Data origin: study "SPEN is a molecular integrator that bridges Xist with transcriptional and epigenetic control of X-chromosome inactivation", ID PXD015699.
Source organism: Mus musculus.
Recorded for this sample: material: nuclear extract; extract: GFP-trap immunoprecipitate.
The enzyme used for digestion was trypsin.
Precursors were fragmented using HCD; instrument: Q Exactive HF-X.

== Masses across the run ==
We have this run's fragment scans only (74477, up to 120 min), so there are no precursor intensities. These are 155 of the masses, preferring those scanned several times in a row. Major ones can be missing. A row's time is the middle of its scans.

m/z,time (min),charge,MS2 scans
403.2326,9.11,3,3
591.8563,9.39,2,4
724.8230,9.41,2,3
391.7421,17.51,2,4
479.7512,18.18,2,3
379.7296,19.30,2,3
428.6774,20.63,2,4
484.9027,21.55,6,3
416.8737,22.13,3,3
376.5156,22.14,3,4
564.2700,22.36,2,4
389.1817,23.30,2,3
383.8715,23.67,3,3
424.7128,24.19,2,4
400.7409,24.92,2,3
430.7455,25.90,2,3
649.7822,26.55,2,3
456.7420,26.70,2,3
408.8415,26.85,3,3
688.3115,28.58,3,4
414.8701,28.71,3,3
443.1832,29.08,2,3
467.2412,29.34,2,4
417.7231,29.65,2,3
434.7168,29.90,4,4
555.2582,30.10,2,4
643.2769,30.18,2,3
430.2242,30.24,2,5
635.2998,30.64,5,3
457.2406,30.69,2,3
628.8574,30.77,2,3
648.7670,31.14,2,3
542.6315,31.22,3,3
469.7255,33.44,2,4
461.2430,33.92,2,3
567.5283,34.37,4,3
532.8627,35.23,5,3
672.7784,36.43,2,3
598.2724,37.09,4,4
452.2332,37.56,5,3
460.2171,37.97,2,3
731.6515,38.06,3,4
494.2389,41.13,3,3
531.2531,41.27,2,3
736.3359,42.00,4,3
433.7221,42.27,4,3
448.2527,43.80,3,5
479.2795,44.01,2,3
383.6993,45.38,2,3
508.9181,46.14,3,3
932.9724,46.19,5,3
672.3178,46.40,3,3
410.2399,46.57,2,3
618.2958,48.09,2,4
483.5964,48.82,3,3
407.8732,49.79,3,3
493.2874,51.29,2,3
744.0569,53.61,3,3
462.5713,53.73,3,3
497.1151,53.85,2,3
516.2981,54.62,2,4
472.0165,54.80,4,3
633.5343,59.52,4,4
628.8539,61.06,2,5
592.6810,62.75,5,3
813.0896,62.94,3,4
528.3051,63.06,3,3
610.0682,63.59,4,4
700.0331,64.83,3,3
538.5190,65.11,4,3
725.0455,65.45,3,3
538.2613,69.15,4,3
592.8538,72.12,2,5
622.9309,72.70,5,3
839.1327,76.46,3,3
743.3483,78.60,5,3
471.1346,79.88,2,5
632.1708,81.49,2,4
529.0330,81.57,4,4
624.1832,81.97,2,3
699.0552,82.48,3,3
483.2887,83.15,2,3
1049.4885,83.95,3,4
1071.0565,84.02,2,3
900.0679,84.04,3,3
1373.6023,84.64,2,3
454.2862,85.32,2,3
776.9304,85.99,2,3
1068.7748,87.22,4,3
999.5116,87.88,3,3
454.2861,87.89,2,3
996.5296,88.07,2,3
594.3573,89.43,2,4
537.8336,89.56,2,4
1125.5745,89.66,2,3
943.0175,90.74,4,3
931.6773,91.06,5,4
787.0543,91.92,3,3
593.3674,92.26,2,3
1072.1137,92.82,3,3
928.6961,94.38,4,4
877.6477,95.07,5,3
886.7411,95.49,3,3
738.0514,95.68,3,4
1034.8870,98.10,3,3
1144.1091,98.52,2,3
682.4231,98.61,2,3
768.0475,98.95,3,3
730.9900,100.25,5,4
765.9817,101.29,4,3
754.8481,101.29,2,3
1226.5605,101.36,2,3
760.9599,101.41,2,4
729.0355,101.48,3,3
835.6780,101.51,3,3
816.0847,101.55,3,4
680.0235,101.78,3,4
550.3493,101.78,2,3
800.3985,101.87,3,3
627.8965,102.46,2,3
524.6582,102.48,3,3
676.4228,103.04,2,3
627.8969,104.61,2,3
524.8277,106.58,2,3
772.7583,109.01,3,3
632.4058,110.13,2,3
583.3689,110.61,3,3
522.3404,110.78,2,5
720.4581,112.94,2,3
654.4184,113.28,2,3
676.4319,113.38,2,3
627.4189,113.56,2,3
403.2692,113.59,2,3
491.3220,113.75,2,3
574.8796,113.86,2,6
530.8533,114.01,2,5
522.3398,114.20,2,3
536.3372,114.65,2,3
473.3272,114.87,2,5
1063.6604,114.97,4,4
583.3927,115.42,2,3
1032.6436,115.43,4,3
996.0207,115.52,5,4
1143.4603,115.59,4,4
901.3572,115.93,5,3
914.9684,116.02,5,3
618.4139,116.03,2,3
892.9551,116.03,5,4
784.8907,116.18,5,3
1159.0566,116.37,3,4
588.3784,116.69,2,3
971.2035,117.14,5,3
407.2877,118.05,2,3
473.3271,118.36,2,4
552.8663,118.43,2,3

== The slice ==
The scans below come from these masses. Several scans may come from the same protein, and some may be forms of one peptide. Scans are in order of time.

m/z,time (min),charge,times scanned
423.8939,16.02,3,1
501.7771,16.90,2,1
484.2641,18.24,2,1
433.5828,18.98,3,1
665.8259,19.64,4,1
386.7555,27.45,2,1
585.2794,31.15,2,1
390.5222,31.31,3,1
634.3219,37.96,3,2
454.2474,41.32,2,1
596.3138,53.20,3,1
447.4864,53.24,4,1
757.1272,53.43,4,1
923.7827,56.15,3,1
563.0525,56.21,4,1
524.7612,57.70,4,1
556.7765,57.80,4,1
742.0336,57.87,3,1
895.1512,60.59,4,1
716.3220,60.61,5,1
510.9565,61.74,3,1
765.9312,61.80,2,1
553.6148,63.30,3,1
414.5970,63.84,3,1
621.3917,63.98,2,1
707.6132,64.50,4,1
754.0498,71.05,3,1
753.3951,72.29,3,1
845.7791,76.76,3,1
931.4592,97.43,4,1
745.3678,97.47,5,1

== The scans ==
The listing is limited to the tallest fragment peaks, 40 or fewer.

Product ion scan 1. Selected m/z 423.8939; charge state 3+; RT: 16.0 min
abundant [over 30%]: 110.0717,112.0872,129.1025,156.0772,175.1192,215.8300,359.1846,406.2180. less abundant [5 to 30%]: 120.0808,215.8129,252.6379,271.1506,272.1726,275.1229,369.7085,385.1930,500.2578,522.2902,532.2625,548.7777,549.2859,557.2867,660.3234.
Top hit: GGRNFQAAHRR 99%
Assignments: 110.0717 = Imm-H; 175.1192 = y1; 112.0872 = Imm-R-NH3; 120.0808 = Imm-F; 500.2578 = y8(2+); 660.3234 = b6; 522.2902 = y4-NH3; 385.1930 = b4; 369.7085 = y6(2+); 271.1506 = b3; 532.2625 = b5

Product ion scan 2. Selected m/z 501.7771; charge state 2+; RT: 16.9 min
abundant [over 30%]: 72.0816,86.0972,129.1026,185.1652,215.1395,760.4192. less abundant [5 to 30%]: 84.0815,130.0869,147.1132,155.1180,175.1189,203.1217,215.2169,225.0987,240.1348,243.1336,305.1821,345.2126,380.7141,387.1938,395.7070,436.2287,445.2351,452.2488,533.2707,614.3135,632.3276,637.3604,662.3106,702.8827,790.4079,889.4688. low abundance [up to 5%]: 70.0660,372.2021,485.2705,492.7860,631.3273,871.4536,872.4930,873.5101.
Top hit: LEKEPTGTK 99%
Assignments: 129.1026 = y1-H2O; 86.0972 = Imm-L/I; 760.4192 = y7; 215.1395 = a2; 84.0815 = Imm-K-NH3; 380.7141 = y7(2+); 632.3276 = y6; 243.1336 = b2; 147.1132 = y1; 614.3135 = y6-H2O; 436.2287 = y8-H2O(2+); 889.4688 = y8; 130.0869 = y1-NH3; 445.2351 = y8(2+); 305.1821 = y3; 372.2021 = y7-NH3(2+); 485.2705 = y5-H2O; 70.0660 = Imm-P; 871.4536 = y8-H2O

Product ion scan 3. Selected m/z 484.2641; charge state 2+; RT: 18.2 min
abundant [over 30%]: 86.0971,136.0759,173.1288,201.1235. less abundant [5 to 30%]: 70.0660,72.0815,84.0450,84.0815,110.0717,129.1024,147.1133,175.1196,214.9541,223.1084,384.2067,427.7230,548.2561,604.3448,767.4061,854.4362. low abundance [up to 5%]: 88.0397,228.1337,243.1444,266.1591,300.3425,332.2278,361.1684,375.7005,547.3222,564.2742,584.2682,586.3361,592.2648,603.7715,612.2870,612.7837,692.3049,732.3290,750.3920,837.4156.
Top hit: ISYGTNKGK 99%
Assignments: 86.0971 = Imm-L/I; 201.1235 = b2; 136.0759 = Imm-Y; 173.1288 = a2; 854.4362 = y8; 129.1024 = y1-H2O; 604.3448 = y6; 767.4061 = y7; 84.0815 = Imm-K-NH3; 427.7230 = y8(2+); 384.2067 = y7(2+); 147.1133 = y1; 243.1444 = internal NK; 586.3361 = y6-H2O; 547.3222 = y5; 332.2278 = y3; 837.4156 = y8-NH3

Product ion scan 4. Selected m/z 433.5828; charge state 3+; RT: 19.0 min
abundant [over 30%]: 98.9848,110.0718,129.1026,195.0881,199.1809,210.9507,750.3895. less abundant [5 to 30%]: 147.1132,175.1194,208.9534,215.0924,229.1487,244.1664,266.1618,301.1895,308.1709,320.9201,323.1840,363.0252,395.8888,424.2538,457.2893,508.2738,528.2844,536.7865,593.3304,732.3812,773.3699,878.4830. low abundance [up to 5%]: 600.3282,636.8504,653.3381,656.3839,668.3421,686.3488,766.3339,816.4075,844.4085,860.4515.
Top hit: LLGHKPSQHGPK 99%
Assignments: 129.1026 = y1-H2O; 750.3895 = y7; 199.1809 = a2; 110.0718 = Imm-H; 536.7865 = y10(2+); 147.1132 = y1; 593.3304 = y11(2+); 878.4830 = y8; 244.1664 = y2; 301.1895 = y3; 323.1840 = internal GHK; 308.1709 = internal LGH; 395.8888 = y11(3+); 508.2738 = y9(2+); 528.2844 = b10(2+); 732.3812 = y7-H2O; 653.3381 = y6

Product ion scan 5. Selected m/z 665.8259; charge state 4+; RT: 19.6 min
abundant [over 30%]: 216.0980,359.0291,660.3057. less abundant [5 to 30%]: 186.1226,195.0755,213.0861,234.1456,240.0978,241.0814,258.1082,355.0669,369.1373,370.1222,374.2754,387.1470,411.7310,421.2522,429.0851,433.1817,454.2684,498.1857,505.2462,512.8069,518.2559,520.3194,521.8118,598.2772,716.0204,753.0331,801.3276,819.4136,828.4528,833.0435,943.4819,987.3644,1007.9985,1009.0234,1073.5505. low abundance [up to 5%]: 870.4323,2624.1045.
Top hit: QEEQMETEQQNKDEGKKPEVKK 90%
Assignments: 241.0814 = b2-NH3; 258.1082 = b2; 240.0978 = b2-H2O; 498.1857 = b4-NH3; 521.8118 = y9(2+); 370.1222 = b3-NH3; 387.1470 = b3; 943.4819 = y16(2+); 716.0204 = y18(3+); 801.3276 = b13-NH3(2+); 828.4528 = y14(2+); 987.3644 = b8-H2O; 369.1373 = b3-H2O; 374.2754 = y3; 512.8069 = y9-H2O(2+); 1007.9985 = y17(2+); 1073.5505 = y18(2+)

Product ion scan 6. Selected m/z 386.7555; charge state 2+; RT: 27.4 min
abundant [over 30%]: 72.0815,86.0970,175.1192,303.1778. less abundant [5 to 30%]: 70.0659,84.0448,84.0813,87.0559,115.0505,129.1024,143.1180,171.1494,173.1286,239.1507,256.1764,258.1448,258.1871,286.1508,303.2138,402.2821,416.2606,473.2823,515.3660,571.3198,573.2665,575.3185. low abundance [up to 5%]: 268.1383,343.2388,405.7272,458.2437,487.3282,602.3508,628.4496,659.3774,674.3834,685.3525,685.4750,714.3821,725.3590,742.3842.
Top hit: SGLLVRK 99%
Assignments: 86.0970 = Imm-L/I; 72.0815 = Imm-V; 515.3660 = y4; 402.2821 = y3; 129.1024 = y1-H2O; 258.1448 = b3; 84.0813 = Imm-K-NH3; 303.2138 = y2; 258.1871 = y4(2+); 343.2388 = y6(2+); 628.4496 = y5; 685.4750 = y6

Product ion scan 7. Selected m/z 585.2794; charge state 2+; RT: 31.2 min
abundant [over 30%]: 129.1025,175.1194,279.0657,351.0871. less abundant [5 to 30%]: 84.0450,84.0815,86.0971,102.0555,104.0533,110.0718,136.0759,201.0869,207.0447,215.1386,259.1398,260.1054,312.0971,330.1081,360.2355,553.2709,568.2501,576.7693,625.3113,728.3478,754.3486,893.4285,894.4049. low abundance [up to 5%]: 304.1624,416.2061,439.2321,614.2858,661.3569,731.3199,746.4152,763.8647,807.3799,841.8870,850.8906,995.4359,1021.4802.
Top hit: MQREWYTR 99%
Assignments: 175.1194 = y1; 136.0759 = Imm-Y; 104.0533 = Imm-M; 576.7693 = precursor-NH3(2+); 102.0555 = Imm-E; 754.3486 = y5; 84.0450 = Imm-E-H2O; 625.3113 = y4; 894.4049 = b6; 259.1398 = y2-NH3; 893.4285 = y6-NH3; 260.1054 = b2; 439.2321 = y3; 995.4359 = b7; 1021.4802 = y7-NH3; 416.2061 = b3; 731.3199 = b5

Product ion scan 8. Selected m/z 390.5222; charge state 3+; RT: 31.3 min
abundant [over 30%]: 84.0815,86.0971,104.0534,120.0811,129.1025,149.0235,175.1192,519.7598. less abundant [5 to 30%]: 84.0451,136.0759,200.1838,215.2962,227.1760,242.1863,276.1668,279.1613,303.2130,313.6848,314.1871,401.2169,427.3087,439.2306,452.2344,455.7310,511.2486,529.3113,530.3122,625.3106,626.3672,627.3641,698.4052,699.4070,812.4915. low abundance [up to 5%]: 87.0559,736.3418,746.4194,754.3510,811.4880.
Same neutral mass as scan 7, at another charge and at about the same time. Recurring here: scan 7's y1, y3, y4 and y5.
Top hit: MQREWYTR 99%
Assignments: 104.0534 = Imm-M; 519.7598 = y7(2+); 175.1192 = y1; 511.2486 = y7-NH3(2+); 136.0759 = Imm-Y; 439.2306 = y3; 276.1668 = y2; 455.7310 = y6(2+); 84.0451 = Imm-E-H2O; 625.3106 = y4; 754.3510 = y5; 736.3418 = y5-H2O

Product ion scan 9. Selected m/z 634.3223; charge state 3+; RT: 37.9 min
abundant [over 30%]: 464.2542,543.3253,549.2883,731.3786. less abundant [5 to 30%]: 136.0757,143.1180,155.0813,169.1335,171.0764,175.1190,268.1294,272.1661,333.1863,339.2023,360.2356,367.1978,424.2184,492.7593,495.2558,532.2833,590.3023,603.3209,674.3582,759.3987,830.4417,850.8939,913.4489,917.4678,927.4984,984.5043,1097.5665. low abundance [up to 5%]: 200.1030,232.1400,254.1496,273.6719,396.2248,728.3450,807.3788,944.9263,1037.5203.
Top hit: YGVRNPPEASASEPIASR 99%
Assignments: 543.3253 = y5; 759.3987 = y7; 830.4417 = y8; 136.0757 = Imm-Y; 175.1190 = y1; 590.3023 = b5; 913.4489 = b8; 272.1661 = y5(2+); 917.4678 = y9; 333.1863 = y3; 728.3450 = b14(2+)

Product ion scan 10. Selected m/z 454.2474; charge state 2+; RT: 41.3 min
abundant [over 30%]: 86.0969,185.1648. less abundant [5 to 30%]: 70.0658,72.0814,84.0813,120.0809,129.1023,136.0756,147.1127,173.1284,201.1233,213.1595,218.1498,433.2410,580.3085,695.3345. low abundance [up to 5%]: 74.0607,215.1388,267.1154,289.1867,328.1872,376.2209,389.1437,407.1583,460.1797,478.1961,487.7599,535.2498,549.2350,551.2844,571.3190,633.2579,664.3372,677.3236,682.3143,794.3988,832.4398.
Top hit: LVDFGSAAK 99%
Assignments: 86.0969 = Imm-L/I; 185.1648 = a2; 72.0814 = Imm-V; 695.3345 = y7; 129.1023 = y1-H2O; 84.0813 = Imm-K-NH3; 120.0809 = Imm-F; 147.1127 = y1; 213.1595 = b2; 580.3085 = y6; 201.1233 = y2-NH3; 218.1498 = y2; 433.2410 = y5; 794.3988 = y8; 289.1867 = y3; 328.1872 = b3; 376.2209 = y4; 407.1583 = internal DFGS; 677.3236 = y7-H2O

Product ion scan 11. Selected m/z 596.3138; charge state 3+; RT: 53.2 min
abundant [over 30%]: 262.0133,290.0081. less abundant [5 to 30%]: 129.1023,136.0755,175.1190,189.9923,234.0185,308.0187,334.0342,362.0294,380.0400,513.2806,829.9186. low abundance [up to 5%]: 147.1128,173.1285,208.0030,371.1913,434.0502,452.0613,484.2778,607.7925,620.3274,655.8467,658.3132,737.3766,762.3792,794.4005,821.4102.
Top hit: KANYAVDAYFREALR 90%
Assignments: 829.9186 = y14(2+); 513.2806 = y8(2+); 136.0755 = Imm-Y; 175.1190 = y1; 794.4005 = y13(2+); 655.8467 = y11(2+); 737.3766 = y12(2+); 762.3792 = b7; 821.4102 = y14-NH3(2+); 620.3274 = y10(2+)

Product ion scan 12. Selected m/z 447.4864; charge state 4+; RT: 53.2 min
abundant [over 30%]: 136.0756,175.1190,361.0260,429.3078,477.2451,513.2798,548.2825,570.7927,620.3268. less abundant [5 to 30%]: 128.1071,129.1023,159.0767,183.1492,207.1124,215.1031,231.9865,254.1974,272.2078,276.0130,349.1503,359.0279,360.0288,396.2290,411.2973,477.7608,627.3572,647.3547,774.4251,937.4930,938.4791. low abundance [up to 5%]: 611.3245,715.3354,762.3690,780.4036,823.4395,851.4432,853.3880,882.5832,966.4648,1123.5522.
Same neutral mass as scan 11, at another charge and at about the same time. Recurring here: scan 11's y1, y8(2+) and y10(2+).
Top hit: KANYAVDAYFREALR 99%
Assignments: 570.7927 = y9(2+); 513.2798 = y8(2+); 136.0756 = Imm-Y; 620.3268 = y10(2+); 477.2451 = b4; 548.2825 = b5; 175.1190 = y1; 477.7608 = y7(2+); 774.4251 = y6-NH3; 349.1503 = internal ANY; 396.2290 = y6(2+); 215.1031 = internal VD; 627.3572 = y5-NH3; 937.4930 = y7-NH3; 647.3547 = b6; 611.3245 = y10-H2O(2+); 1123.5522 = y9-NH3

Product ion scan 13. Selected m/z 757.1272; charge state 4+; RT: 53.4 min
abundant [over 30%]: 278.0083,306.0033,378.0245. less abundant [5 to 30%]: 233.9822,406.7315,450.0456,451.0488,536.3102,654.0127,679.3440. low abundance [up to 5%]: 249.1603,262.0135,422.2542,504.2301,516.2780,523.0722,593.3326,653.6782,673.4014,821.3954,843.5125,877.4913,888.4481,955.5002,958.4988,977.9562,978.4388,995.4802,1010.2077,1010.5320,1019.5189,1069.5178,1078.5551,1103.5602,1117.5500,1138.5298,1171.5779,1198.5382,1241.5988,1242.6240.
Top hit: HGATHVFASKESEITDEDIDGILERGAK 60%; alternatively something unlisted 40%
Assignments: 536.3102 = y10(2+); 673.4014 = y6; 843.5125 = y8; 977.9562 = b18(2+); 995.4802 = y18(2+); 422.2542 = y8(2+); 504.2301 = b5; 821.3954 = b8; 1019.5189 = b10-NH3

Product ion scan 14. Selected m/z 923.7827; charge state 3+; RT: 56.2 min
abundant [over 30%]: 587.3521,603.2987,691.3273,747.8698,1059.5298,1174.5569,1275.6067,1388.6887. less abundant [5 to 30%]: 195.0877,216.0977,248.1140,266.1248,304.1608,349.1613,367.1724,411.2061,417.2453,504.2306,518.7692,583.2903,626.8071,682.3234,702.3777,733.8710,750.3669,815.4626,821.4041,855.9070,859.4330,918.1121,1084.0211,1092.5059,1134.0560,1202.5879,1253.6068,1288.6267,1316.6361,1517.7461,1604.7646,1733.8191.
Top hit: HGATHVFASKESEITDEDIDGILER 99%
Assignments: 1275.6067 = y11; 587.3521 = y5; 1174.5569 = y10; 691.3273 = b13(2+); 747.8698 = b14(2+); 1388.6887 = y12; 603.2987 = b6; 1059.5298 = y9; 918.1121 = precursor-NH3(3+); 815.4626 = y7; 702.3777 = y6; 821.4041 = b8; 195.0877 = b2; 583.2903 = b11(2+); 1604.7646 = y14; 750.3669 = b7; 855.9070 = b16(2+); 504.2306 = b5; 417.2453 = y3; 682.3234 = b13-H2O(2+); 1733.8191 = y15; 1084.0211 = y19(2+); 626.8071 = b12(2+); 518.7692 = b10(2+); 266.1248 = b3; 367.1724 = b4; 248.1140 = b3-H2O; 349.1613 = b4-H2O; 1316.6361 = y24(2+); 411.2061 = b8(2+); 304.1608 = y2

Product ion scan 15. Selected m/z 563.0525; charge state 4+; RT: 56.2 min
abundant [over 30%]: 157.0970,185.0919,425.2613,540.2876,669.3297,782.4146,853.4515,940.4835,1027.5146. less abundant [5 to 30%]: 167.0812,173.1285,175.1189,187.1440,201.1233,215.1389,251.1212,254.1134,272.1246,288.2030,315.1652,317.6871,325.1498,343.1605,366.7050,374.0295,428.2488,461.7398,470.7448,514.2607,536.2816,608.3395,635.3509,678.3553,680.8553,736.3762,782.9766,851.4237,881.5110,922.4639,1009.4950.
Top hit: ASQGVPQVAVVVSSGLTEDHIR 85%; alternatively something unlisted 15%
Assignments: 1027.5146 = y9; 940.4835 = y8; 669.3297 = y5; 425.2613 = y3; 157.0970 = internal GV; 175.1189 = y1; 514.2607 = y9(2+); 461.7398 = y8-H2O(2+); 470.7448 = y8(2+); 215.1389 = internal LT; 288.2030 = y2; 187.1440 = internal LT-CO; 922.4639 = y8-H2O

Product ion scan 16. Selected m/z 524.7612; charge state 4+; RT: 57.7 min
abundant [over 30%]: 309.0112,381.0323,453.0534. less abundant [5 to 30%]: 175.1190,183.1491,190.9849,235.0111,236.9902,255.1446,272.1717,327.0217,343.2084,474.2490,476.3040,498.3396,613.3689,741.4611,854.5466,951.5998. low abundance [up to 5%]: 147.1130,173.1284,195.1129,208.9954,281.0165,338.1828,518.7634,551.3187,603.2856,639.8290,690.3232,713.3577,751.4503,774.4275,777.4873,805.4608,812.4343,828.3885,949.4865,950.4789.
Top hit: VTHLFDVHSLEQSEMAPR 99%
Assignments: 474.2490 = y4; 272.1717 = y2; 343.2084 = y3; 175.1190 = y1; 255.1446 = y2-NH3; 338.1828 = b3; 639.8290 = b11(2+); 603.2856 = y5; 518.7634 = b9(2+); 690.3232 = y6; 713.3577 = b6; 173.1284 = a2; 812.4343 = b7; 949.4865 = b8

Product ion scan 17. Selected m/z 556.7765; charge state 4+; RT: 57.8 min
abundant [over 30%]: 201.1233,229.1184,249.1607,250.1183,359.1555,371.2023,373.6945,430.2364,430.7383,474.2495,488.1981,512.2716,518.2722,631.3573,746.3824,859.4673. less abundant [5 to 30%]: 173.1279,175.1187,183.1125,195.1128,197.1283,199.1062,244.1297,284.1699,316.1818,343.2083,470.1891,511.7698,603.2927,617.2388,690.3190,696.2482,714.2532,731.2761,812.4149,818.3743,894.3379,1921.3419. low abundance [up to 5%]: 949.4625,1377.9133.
Top hit: VTHLFDVHSLEQQSEMAPR 90%
Assignments: 201.1233 = b2; 474.2495 = y4; 229.1184 = y4-NH3(2+); 690.3190 = y6; 603.2927 = y5; 343.2083 = y3; 175.1187 = y1; 173.1279 = a2; 183.1125 = b2-H2O; 818.3743 = y7

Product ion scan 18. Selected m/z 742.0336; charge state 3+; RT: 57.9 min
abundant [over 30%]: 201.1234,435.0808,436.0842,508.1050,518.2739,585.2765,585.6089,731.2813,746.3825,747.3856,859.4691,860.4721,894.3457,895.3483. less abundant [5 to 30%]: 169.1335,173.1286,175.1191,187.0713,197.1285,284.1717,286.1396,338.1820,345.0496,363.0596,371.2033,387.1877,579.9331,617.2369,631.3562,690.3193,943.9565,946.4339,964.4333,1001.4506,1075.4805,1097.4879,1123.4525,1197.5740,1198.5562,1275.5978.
The same neutral mass as scan 17, at another charge and at about the same time. Shared peaks include that scan's b2, y1 and y6.
Top hit: VTHLFDVHSLEQQSEMAPR 90%
Assignments: 585.2765 = y5-H2O; 201.1234 = b2; 946.4339 = y8; 338.1820 = b3; 690.3193 = y6; 1275.5978 = y11; 175.1191 = y1; 1075.4805 = y9; 173.1286 = a2; 943.9565 = y16(2+)

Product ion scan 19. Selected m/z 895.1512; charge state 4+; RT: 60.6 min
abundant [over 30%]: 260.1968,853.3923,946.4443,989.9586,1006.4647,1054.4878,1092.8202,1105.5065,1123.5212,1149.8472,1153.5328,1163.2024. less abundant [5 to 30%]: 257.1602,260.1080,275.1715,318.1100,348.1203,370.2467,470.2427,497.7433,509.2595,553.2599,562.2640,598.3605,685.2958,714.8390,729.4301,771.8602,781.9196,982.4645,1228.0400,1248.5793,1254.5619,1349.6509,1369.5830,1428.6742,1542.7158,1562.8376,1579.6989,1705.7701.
Top hit: MGESSLRNFTMDTESSVYNFEGEDYREKQK 90%
Assignments: 989.9586 = y16(2+); 853.3923 = y13(2+); 1054.4878 = y17(2+); 1105.5065 = b10-H2O; 946.4443 = y15(2+); 1123.5212 = b10; 771.8602 = y12(2+); 1369.5830 = b12; 1228.0400 = y20(2+); 1254.5619 = b11; 1705.7701 = y13; 1542.7158 = y12; 318.1100 = b3; 714.8390 = y11(2+); 685.2958 = b12(2+); 257.1602 = y2-H2O; 1428.6742 = y11; 553.2599 = b10-H2O(2+); 562.2640 = b10(2+); 275.1715 = y2; 348.1203 = internal TMD

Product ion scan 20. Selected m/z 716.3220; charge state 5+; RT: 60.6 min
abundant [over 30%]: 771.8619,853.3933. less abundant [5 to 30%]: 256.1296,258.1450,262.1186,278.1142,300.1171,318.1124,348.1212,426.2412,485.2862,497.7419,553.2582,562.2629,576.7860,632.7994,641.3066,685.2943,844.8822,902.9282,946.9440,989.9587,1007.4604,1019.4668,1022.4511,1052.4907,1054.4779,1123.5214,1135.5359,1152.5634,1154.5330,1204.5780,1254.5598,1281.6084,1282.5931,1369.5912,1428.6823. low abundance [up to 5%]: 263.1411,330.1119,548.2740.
Same neutral mass as scan 19, in a different charge state and at about the same time. The peaks in common include scan 19's b11, b12, b12(2+), y11, y12(2+), y13(2+), y16(2+) and y17(2+).
Top hit: MGESSLRNFTMDTESSVYNFEGEDYREKQK 90%
Assignments: 853.3933 = y13(2+); 771.8619 = y12(2+); 989.9587 = y16(2+); 844.8822 = y13-NH3(2+); 902.9282 = y14(2+); 641.3066 = y10(2+); 1123.5214 = b10; 576.7860 = y9(2+); 685.2943 = b12(2+); 1254.5598 = b11; 1152.5634 = y9; 278.1142 = internal YN; 1369.5912 = b12; 1281.6084 = y10; 1135.5359 = y9-NH3; 553.2582 = b10-H2O(2+); 562.2629 = b10(2+); 1054.4779 = y17(2+); 318.1124 = b3; 632.7994 = y10-NH3(2+); 1428.6823 = y11; 258.1450 = y2-NH3; 262.1186 = internal NF; 426.2412 = y6(2+); 348.1212 = internal TMD; 330.1119 = internal TMD-H2O; 548.2740 = y8(2+); 263.1411 = internal VY

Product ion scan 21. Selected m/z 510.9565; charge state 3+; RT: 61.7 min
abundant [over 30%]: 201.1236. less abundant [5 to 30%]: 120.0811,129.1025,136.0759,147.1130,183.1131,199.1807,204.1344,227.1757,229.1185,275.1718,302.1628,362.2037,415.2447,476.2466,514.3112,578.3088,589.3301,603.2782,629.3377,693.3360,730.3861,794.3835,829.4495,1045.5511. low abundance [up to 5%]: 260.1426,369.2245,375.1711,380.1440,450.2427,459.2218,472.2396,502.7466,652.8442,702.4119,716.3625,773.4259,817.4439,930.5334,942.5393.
Top hit: ILMKDIDILNSAGK 99%
Assignments: 129.1025 = y1-H2O; 476.2466 = y5; 199.1807 = a2; 589.3301 = y6; 829.4495 = b7; 204.1344 = y2; 1045.5511 = y10; 362.2037 = y4; 227.1757 = b2; 147.1130 = y1; 275.1718 = y3; 702.4119 = y7; 817.4439 = y8; 942.5393 = b8; 459.2218 = y5-NH3; 472.2396 = internal KDID; 375.1711 = internal MKD; 652.8442 = y12(2+); 930.5334 = y9

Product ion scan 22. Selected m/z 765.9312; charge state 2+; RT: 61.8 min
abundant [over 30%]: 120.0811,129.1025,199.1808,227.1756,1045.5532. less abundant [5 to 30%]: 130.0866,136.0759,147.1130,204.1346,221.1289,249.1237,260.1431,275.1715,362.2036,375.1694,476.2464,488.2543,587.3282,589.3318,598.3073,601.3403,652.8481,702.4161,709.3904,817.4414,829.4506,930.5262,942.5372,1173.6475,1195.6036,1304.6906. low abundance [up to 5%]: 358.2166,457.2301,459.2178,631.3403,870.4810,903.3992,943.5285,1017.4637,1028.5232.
Same neutral mass as scan 21, at another charge and at about the same time. Recurring here: scan 21's y4, y5, y6, y7, y8, y9, y10 and y12(2+).
Top hit: ILMKDIDILNSAGK 99%
Assignments: 129.1025 = y1-H2O; 227.1756 = b2; 199.1808 = a2; 1045.5532 = y10; 587.3282 = y11(2+); 204.1346 = y2; 652.8481 = y12(2+); 260.1431 = internal MK; 817.4414 = y8; 1173.6475 = y11; 476.2464 = y5; 1304.6906 = y12; 589.3318 = y6; 362.2036 = y4; 147.1130 = y1; 930.5262 = y9; 702.4161 = y7; 709.3904 = y13(2+); 601.3403 = b5; 275.1715 = y3; 130.0866 = y1-NH3; 829.4506 = b7; 375.1694 = internal MKD; 942.5372 = b8; 488.2543 = internal LMKD; 457.2301 = internal DIDI; 1028.5232 = y10-NH3; 358.2166 = b3; 459.2178 = y5-NH3

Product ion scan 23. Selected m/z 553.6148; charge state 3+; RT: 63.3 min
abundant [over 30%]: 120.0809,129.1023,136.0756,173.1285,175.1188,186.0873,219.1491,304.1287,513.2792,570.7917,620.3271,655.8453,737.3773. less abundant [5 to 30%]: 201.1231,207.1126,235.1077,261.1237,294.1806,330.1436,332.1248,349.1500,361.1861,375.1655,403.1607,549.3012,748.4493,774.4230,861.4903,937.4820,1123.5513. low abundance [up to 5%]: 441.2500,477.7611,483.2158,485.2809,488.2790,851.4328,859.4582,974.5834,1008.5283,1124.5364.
Against scan 12, this peptide measures about 128.09 Da lighter. Shared peaks include that scan's y1, y7(2+), y8(2+), y9(2+) and y10(2+). Shifted by that mass: that scan's b4 to 349.1500 (b3 here).
Top hit: ANYAVDAYFREALR 99%
Assignments: 120.0809 = Imm-F; 620.3271 = y10(2+); 655.8453 = y11(2+); 513.2792 = y8(2+); 136.0756 = Imm-Y; 737.3773 = y12(2+); 186.0873 = b2; 175.1188 = y1; 570.7917 = y9(2+); 235.1077 = internal YA; 207.1126 = internal YA-CO; 349.1500 = b3; 332.1248 = b3-NH3; 774.4230 = y6-NH3; 403.1607 = b4-NH3; 937.4820 = y7-NH3; 1123.5513 = y9-NH3; 1008.5283 = y8-NH3; 488.2790 = y4; 477.7611 = y7(2+)

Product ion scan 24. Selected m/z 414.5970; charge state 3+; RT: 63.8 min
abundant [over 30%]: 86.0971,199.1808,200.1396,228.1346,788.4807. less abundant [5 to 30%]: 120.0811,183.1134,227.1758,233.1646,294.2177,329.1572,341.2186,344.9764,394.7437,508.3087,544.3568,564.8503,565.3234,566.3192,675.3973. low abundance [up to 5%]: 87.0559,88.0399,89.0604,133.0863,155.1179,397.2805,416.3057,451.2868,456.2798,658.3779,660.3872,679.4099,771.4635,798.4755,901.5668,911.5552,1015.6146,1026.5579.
Top hit: LLNILMQLRK 99%
Assignments: 86.0971 = Imm-L/I; 200.1396 = y3-NH3(2+); 199.1808 = a2; 228.1346 = internal LN; 788.4807 = y6; 675.3973 = y5; 341.2186 = b3; 544.3568 = y4; 227.1758 = b2; 508.3087 = y8(2+); 394.7437 = y6(2+); 564.8503 = y9(2+); 901.5668 = y7; 451.2868 = y7(2+); 658.3779 = y5-NH3; 1015.6146 = y8; 87.0559 = Imm-N

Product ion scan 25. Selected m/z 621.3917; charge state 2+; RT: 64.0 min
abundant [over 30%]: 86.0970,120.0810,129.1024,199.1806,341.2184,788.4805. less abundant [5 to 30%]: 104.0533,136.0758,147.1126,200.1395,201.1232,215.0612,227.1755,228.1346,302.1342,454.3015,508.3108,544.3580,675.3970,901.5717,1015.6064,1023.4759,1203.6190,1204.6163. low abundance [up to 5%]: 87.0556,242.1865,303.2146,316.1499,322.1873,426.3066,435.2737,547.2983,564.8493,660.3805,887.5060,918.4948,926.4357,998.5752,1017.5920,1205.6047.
Same neutral mass as scan 24, in a different charge state and at about the same time. Recurring here: that scan's b3, y4, y5, y6, y7, y8, y8(2+) and y9(2+).
Top hit: LLNILMQLRK 99%
Assignments: 86.0970 = Imm-L/I; 129.1024 = y1-H2O; 199.1806 = a2; 341.2184 = b3; 788.4805 = y6; 227.1755 = b2; 1015.6064 = y8; 675.3970 = y5; 200.1395 = internal LN-CO; 147.1126 = y1; 228.1346 = internal LN; 104.0533 = Imm-M; 901.5717 = y7; 508.3108 = y8(2+); 544.3580 = y4; 454.3015 = b4; 87.0556 = Imm-N; 426.3066 = a4; 564.8493 = y9(2+); 998.5752 = y8-NH3; 303.2146 = y2

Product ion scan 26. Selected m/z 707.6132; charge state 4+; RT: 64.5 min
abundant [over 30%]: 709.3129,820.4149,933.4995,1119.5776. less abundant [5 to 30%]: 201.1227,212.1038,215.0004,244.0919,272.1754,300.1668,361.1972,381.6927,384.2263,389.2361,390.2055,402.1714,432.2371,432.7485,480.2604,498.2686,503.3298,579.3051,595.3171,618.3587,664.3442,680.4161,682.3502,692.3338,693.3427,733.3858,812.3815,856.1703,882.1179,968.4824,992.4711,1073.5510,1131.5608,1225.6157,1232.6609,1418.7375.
Top hit: SPPSAKNPLSTSNQWLWISDDTVRK 90%
Assignments: 1119.5776 = y9; 820.4149 = y7; 933.4995 = y8; 1232.6609 = y10; 968.4824 = y16(2+); 618.3587 = y5; 733.3858 = y6; 682.3502 = b7; 1418.7375 = y11; 1073.5510 = y18(2+); 381.6927 = b8-NH3(2+); 498.2686 = internal PSAKN; 503.3298 = y4; 201.1227 = internal LS; 595.3171 = internal PPSAKN; 212.1038 = internal NP; 664.3442 = b7-H2O; 384.2263 = internal PSAK; 390.2055 = b8(2+)

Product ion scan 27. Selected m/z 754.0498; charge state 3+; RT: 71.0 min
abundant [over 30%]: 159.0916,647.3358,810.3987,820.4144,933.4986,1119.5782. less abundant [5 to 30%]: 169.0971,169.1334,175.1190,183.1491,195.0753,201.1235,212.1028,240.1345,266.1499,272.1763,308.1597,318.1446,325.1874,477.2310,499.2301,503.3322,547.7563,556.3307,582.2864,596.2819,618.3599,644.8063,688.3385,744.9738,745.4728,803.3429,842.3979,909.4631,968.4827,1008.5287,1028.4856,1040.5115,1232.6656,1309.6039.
Compared with scan 26, this peptide measures about 567.30 Da lighter. Recurring here: that scan's y4, y5, y7, y8, y9, y10 and y16(2+).
Top hit: NPLSTSNQWLWISDDTVRK 99%
Assignments: 159.0916 = Imm-W; 820.4144 = y7; 1119.5782 = y9; 933.4986 = y8; 1232.6656 = y10; 308.1597 = b3-NH3; 842.3979 = b8; 325.1874 = b3; 212.1028 = b2; 618.3599 = y5; 968.4827 = y16(2+); 201.1235 = internal LS; 503.3322 = y4; 195.0753 = b2-NH3; 582.2864 = b6-H2O; 1028.4856 = b9
Probable second peptide in the scan: YGPQYGHPPPPPPPPDYGPHADSPVLMVYGLDQSK/5 at m/z 754.97, with 318.1446 = b3; 477.2310 = y4; 647.3358 = y6; 803.3429 = b7; 810.3987 = y7; 909.4631 = y8; 1040.5115 = y9

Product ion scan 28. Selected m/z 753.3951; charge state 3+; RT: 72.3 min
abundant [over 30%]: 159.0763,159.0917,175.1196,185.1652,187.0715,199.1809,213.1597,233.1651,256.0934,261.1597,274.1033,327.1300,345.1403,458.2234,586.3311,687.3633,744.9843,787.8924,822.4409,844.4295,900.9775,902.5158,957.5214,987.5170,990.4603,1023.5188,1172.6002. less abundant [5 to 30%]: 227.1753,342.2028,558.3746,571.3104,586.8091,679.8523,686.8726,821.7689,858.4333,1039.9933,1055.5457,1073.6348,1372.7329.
Top hit: DASAILLSESVGQAQDDIRAAK 90%
Assignments: 327.1300 = b4-H2O; 256.0934 = b3-H2O; 900.9775 = y17(2+); 844.4295 = y16(2+); 1172.6002 = y11; 787.8924 = y15(2+); 345.1403 = b4; 159.0763 = a2; 187.0715 = b2; 199.1809 = internal IL-CO; 957.5214 = y18(2+); 458.2234 = b5; 274.1033 = b3; 227.1753 = internal IL; 558.3746 = y5; 586.8091 = y11(2+); 679.8523 = y13(2+); 571.3104 = b6

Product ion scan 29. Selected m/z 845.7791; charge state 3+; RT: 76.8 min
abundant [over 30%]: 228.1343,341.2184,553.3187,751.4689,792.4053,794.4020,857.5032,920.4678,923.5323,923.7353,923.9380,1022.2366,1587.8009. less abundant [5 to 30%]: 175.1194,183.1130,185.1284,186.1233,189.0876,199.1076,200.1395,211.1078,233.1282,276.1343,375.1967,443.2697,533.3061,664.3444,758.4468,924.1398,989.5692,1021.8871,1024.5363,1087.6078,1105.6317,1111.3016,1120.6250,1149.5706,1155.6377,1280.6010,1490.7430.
Top hit: LNLFFQGKPPLMTQQQMSALSR 99%
Assignments: 228.1343 = b2; 794.4020 = y14(2+); 1587.8009 = y14; 341.2184 = b3; 920.4678 = y8; 792.4053 = y7; 664.3444 = y6; 1024.5363 = y18(2+); 533.3061 = y5; 1149.5706 = y10; 276.1343 = internal FQ; 175.1194 = y1; 200.1395 = a2; 211.1078 = b2-NH3; 185.1284 = internal AL; 186.1233 = internal GK; 1490.7430 = y13; 1280.6010 = y11

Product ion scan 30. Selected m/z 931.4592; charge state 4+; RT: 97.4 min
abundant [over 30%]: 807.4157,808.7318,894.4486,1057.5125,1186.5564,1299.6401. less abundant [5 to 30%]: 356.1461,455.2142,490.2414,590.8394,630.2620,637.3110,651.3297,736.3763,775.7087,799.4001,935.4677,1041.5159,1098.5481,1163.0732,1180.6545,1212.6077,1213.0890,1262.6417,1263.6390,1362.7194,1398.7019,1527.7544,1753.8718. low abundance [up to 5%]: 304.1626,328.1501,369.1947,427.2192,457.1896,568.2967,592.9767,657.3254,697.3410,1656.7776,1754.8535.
Top hit: WGRDDIENIAREVEGKTPEEVIEYSAVFWER 90%
Assignments: 1186.5564 = y9; 1057.5125 = y8; 1299.6401 = y10; 894.4486 = y7; 807.4157 = y6; 808.7318 = b21(3+); 637.3110 = y4; 736.3763 = y5; 356.1461 = internal PEE; 775.7087 = b20(3+); 455.2142 = internal PEEV; 1398.7019 = y11; 1163.0732 = b20(2+); 1527.7544 = y12; 1098.5481 = b19(2+); 490.2414 = y3; 1212.6077 = b21(2+); 630.2620 = b5; 657.3254 = b17(3+); 697.3410 = internal PEEVIE; 568.2967 = internal PEEVI; 304.1626 = y2; 328.1501 = internal TPE; 1656.7776 = y13

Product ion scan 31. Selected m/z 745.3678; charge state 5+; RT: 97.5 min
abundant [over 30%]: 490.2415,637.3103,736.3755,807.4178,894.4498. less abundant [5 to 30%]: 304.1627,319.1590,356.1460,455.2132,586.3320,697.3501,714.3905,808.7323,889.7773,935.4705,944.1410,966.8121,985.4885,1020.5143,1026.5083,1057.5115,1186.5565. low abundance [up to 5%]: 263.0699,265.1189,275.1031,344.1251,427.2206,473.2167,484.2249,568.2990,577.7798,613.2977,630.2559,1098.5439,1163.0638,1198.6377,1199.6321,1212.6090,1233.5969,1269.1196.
The same neutral mass as scan 30, in a different charge state and at about the same time. Recurring here: scan 30's y2, y3, y4, y5, y6, y7, y8 and y9.
Top hit: WGRDDIENIAREVEGKTPEEVIEYSAVFWER 90%
Assignments: 637.3103 = y4; 736.3755 = y5; 490.2415 = y3; 894.4498 = y7; 807.4178 = y6; 808.7323 = b21(3+); 1057.5115 = y8; 356.1460 = internal PEE; 1186.5565 = y9; 455.2132 = internal PEEV; 985.4885 = b17(2+); 304.1627 = y2; 319.1590 = y4(2+); 1020.5143 = y17(2+); 1098.5439 = b19(2+); 568.2990 = internal PEEVI; 1163.0638 = b20(2+); 473.2167 = y3-NH3

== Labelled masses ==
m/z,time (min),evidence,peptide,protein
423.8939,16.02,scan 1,GGRNFQAAHRR,Psip1
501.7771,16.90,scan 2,LEKEPTGTK,Psip1
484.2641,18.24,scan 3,ISYGTNKGK,Smarca5
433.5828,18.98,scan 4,LLGHKPSQHGPK,Usp30
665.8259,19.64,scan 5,QEEQMETEQQNKDEGKKPEVKK,Psip1
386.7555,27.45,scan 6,SGLLVRK,Col6a4
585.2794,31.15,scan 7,MQREWYTR,Smarca5
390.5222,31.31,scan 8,MQREWYTR,Smarca5
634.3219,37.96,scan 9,YGVRNPPEASASEPIASR,Cit
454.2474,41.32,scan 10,LVDFGSAAK,Cit
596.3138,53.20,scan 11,KANYAVDAYFREALR,Smarca5 (or a close relative)
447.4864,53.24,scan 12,KANYAVDAYFREALR,Smarca5 (or a close relative)
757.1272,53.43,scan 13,HGATHVFASKESEITDEDIDGILERGAK (uncertain),"Smarca5, if the peptide is right"
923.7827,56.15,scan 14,HGATHVFASKESEITDEDIDGILER,Smarca5
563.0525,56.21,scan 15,ASQGVPQVAVVVSSGLTEDHIR,Col6a4
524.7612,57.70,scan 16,VTHLFDVHSLEQSEMAPR,a variant or close relative of Usp30
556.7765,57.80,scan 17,VTHLFDVHSLEQQSEMAPR,Usp30
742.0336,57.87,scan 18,VTHLFDVHSLEQQSEMAPR,Usp30
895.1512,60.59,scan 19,MGESSLRNFTMDTESSVYNFEGEDYREKQK,Smarca5
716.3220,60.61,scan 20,MGESSLRNFTMDTESSVYNFEGEDYREKQK,Smarca5
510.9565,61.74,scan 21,ILMKDIDILNSAGK,Smarca5
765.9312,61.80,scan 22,ILMKDIDILNSAGK,Smarca5
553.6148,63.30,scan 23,ANYAVDAYFREALR,Smarca5 (or a close relative)
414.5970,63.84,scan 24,LLNILMQLRK,Smarca5 (or a close relative)
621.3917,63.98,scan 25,LLNILMQLRK,Smarca5 (or a close relative)
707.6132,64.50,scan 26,SPPSAKNPLSTSNQWLWISDDTVRK,Usp30
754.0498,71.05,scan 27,NPLSTSNQWLWISDDTVRK,Usp30
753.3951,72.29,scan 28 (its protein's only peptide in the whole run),DASAILLSESVGQAQDDIRAAK,Slx4ip (rests on one peptide)
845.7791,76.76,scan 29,LNLFFQGKPPLMTQQQMSALSR,Cit
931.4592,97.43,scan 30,WGRDDIENIAREVEGKTPEEVIEYSAVFWER,Smarca5
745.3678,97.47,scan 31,WGRDDIENIAREVEGKTPEEVIEYSAVFWER,Smarca5

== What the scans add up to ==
- Scans 1, 2 and 5: 3 peptides of PC4 and SFRS1-interacting protein (Psip1, Q99JF8). These scans cover residues 288-298, 316-337 and 466-474 of its 528 residues.
- Scans 3, 7, 8, 11, 12, 14, 19, 20, 21, 22, 23, 24, 25, 30 and 31: 9 peptides of SWI/SNF-related matrix-associated actin-dependent regulator of chromatin subfamily A member 5 (Smarca5, Q91ZW3). These scans cover residues 418-439, 445-454, 655-679, 694-723, 738-752, 859-889 and 936-944 of its 1051 residues. 3 of the peptides could also come from a close relative. Scan 13 may belong here too.
- Scans 4, 16, 17, 18, 26 and 27: 5 peptides of Ubiquitin carboxyl-terminal hydrolase 30 (Usp30, Q3UN04) or of its close relatives.
- Scans 6 and 15: 2 peptides of Collagen alpha-4(VI) chain (Col6a4, A2AX52). These scans cover residues 131-152 and 1878-1884 of its 2309 residues.
- Scans 9, 10 and 29: 3 peptides of Citron Rho-interacting kinase (Cit, P49025). These scans cover residues 6-23, 27-48 and 237-245 of its 2055 residues.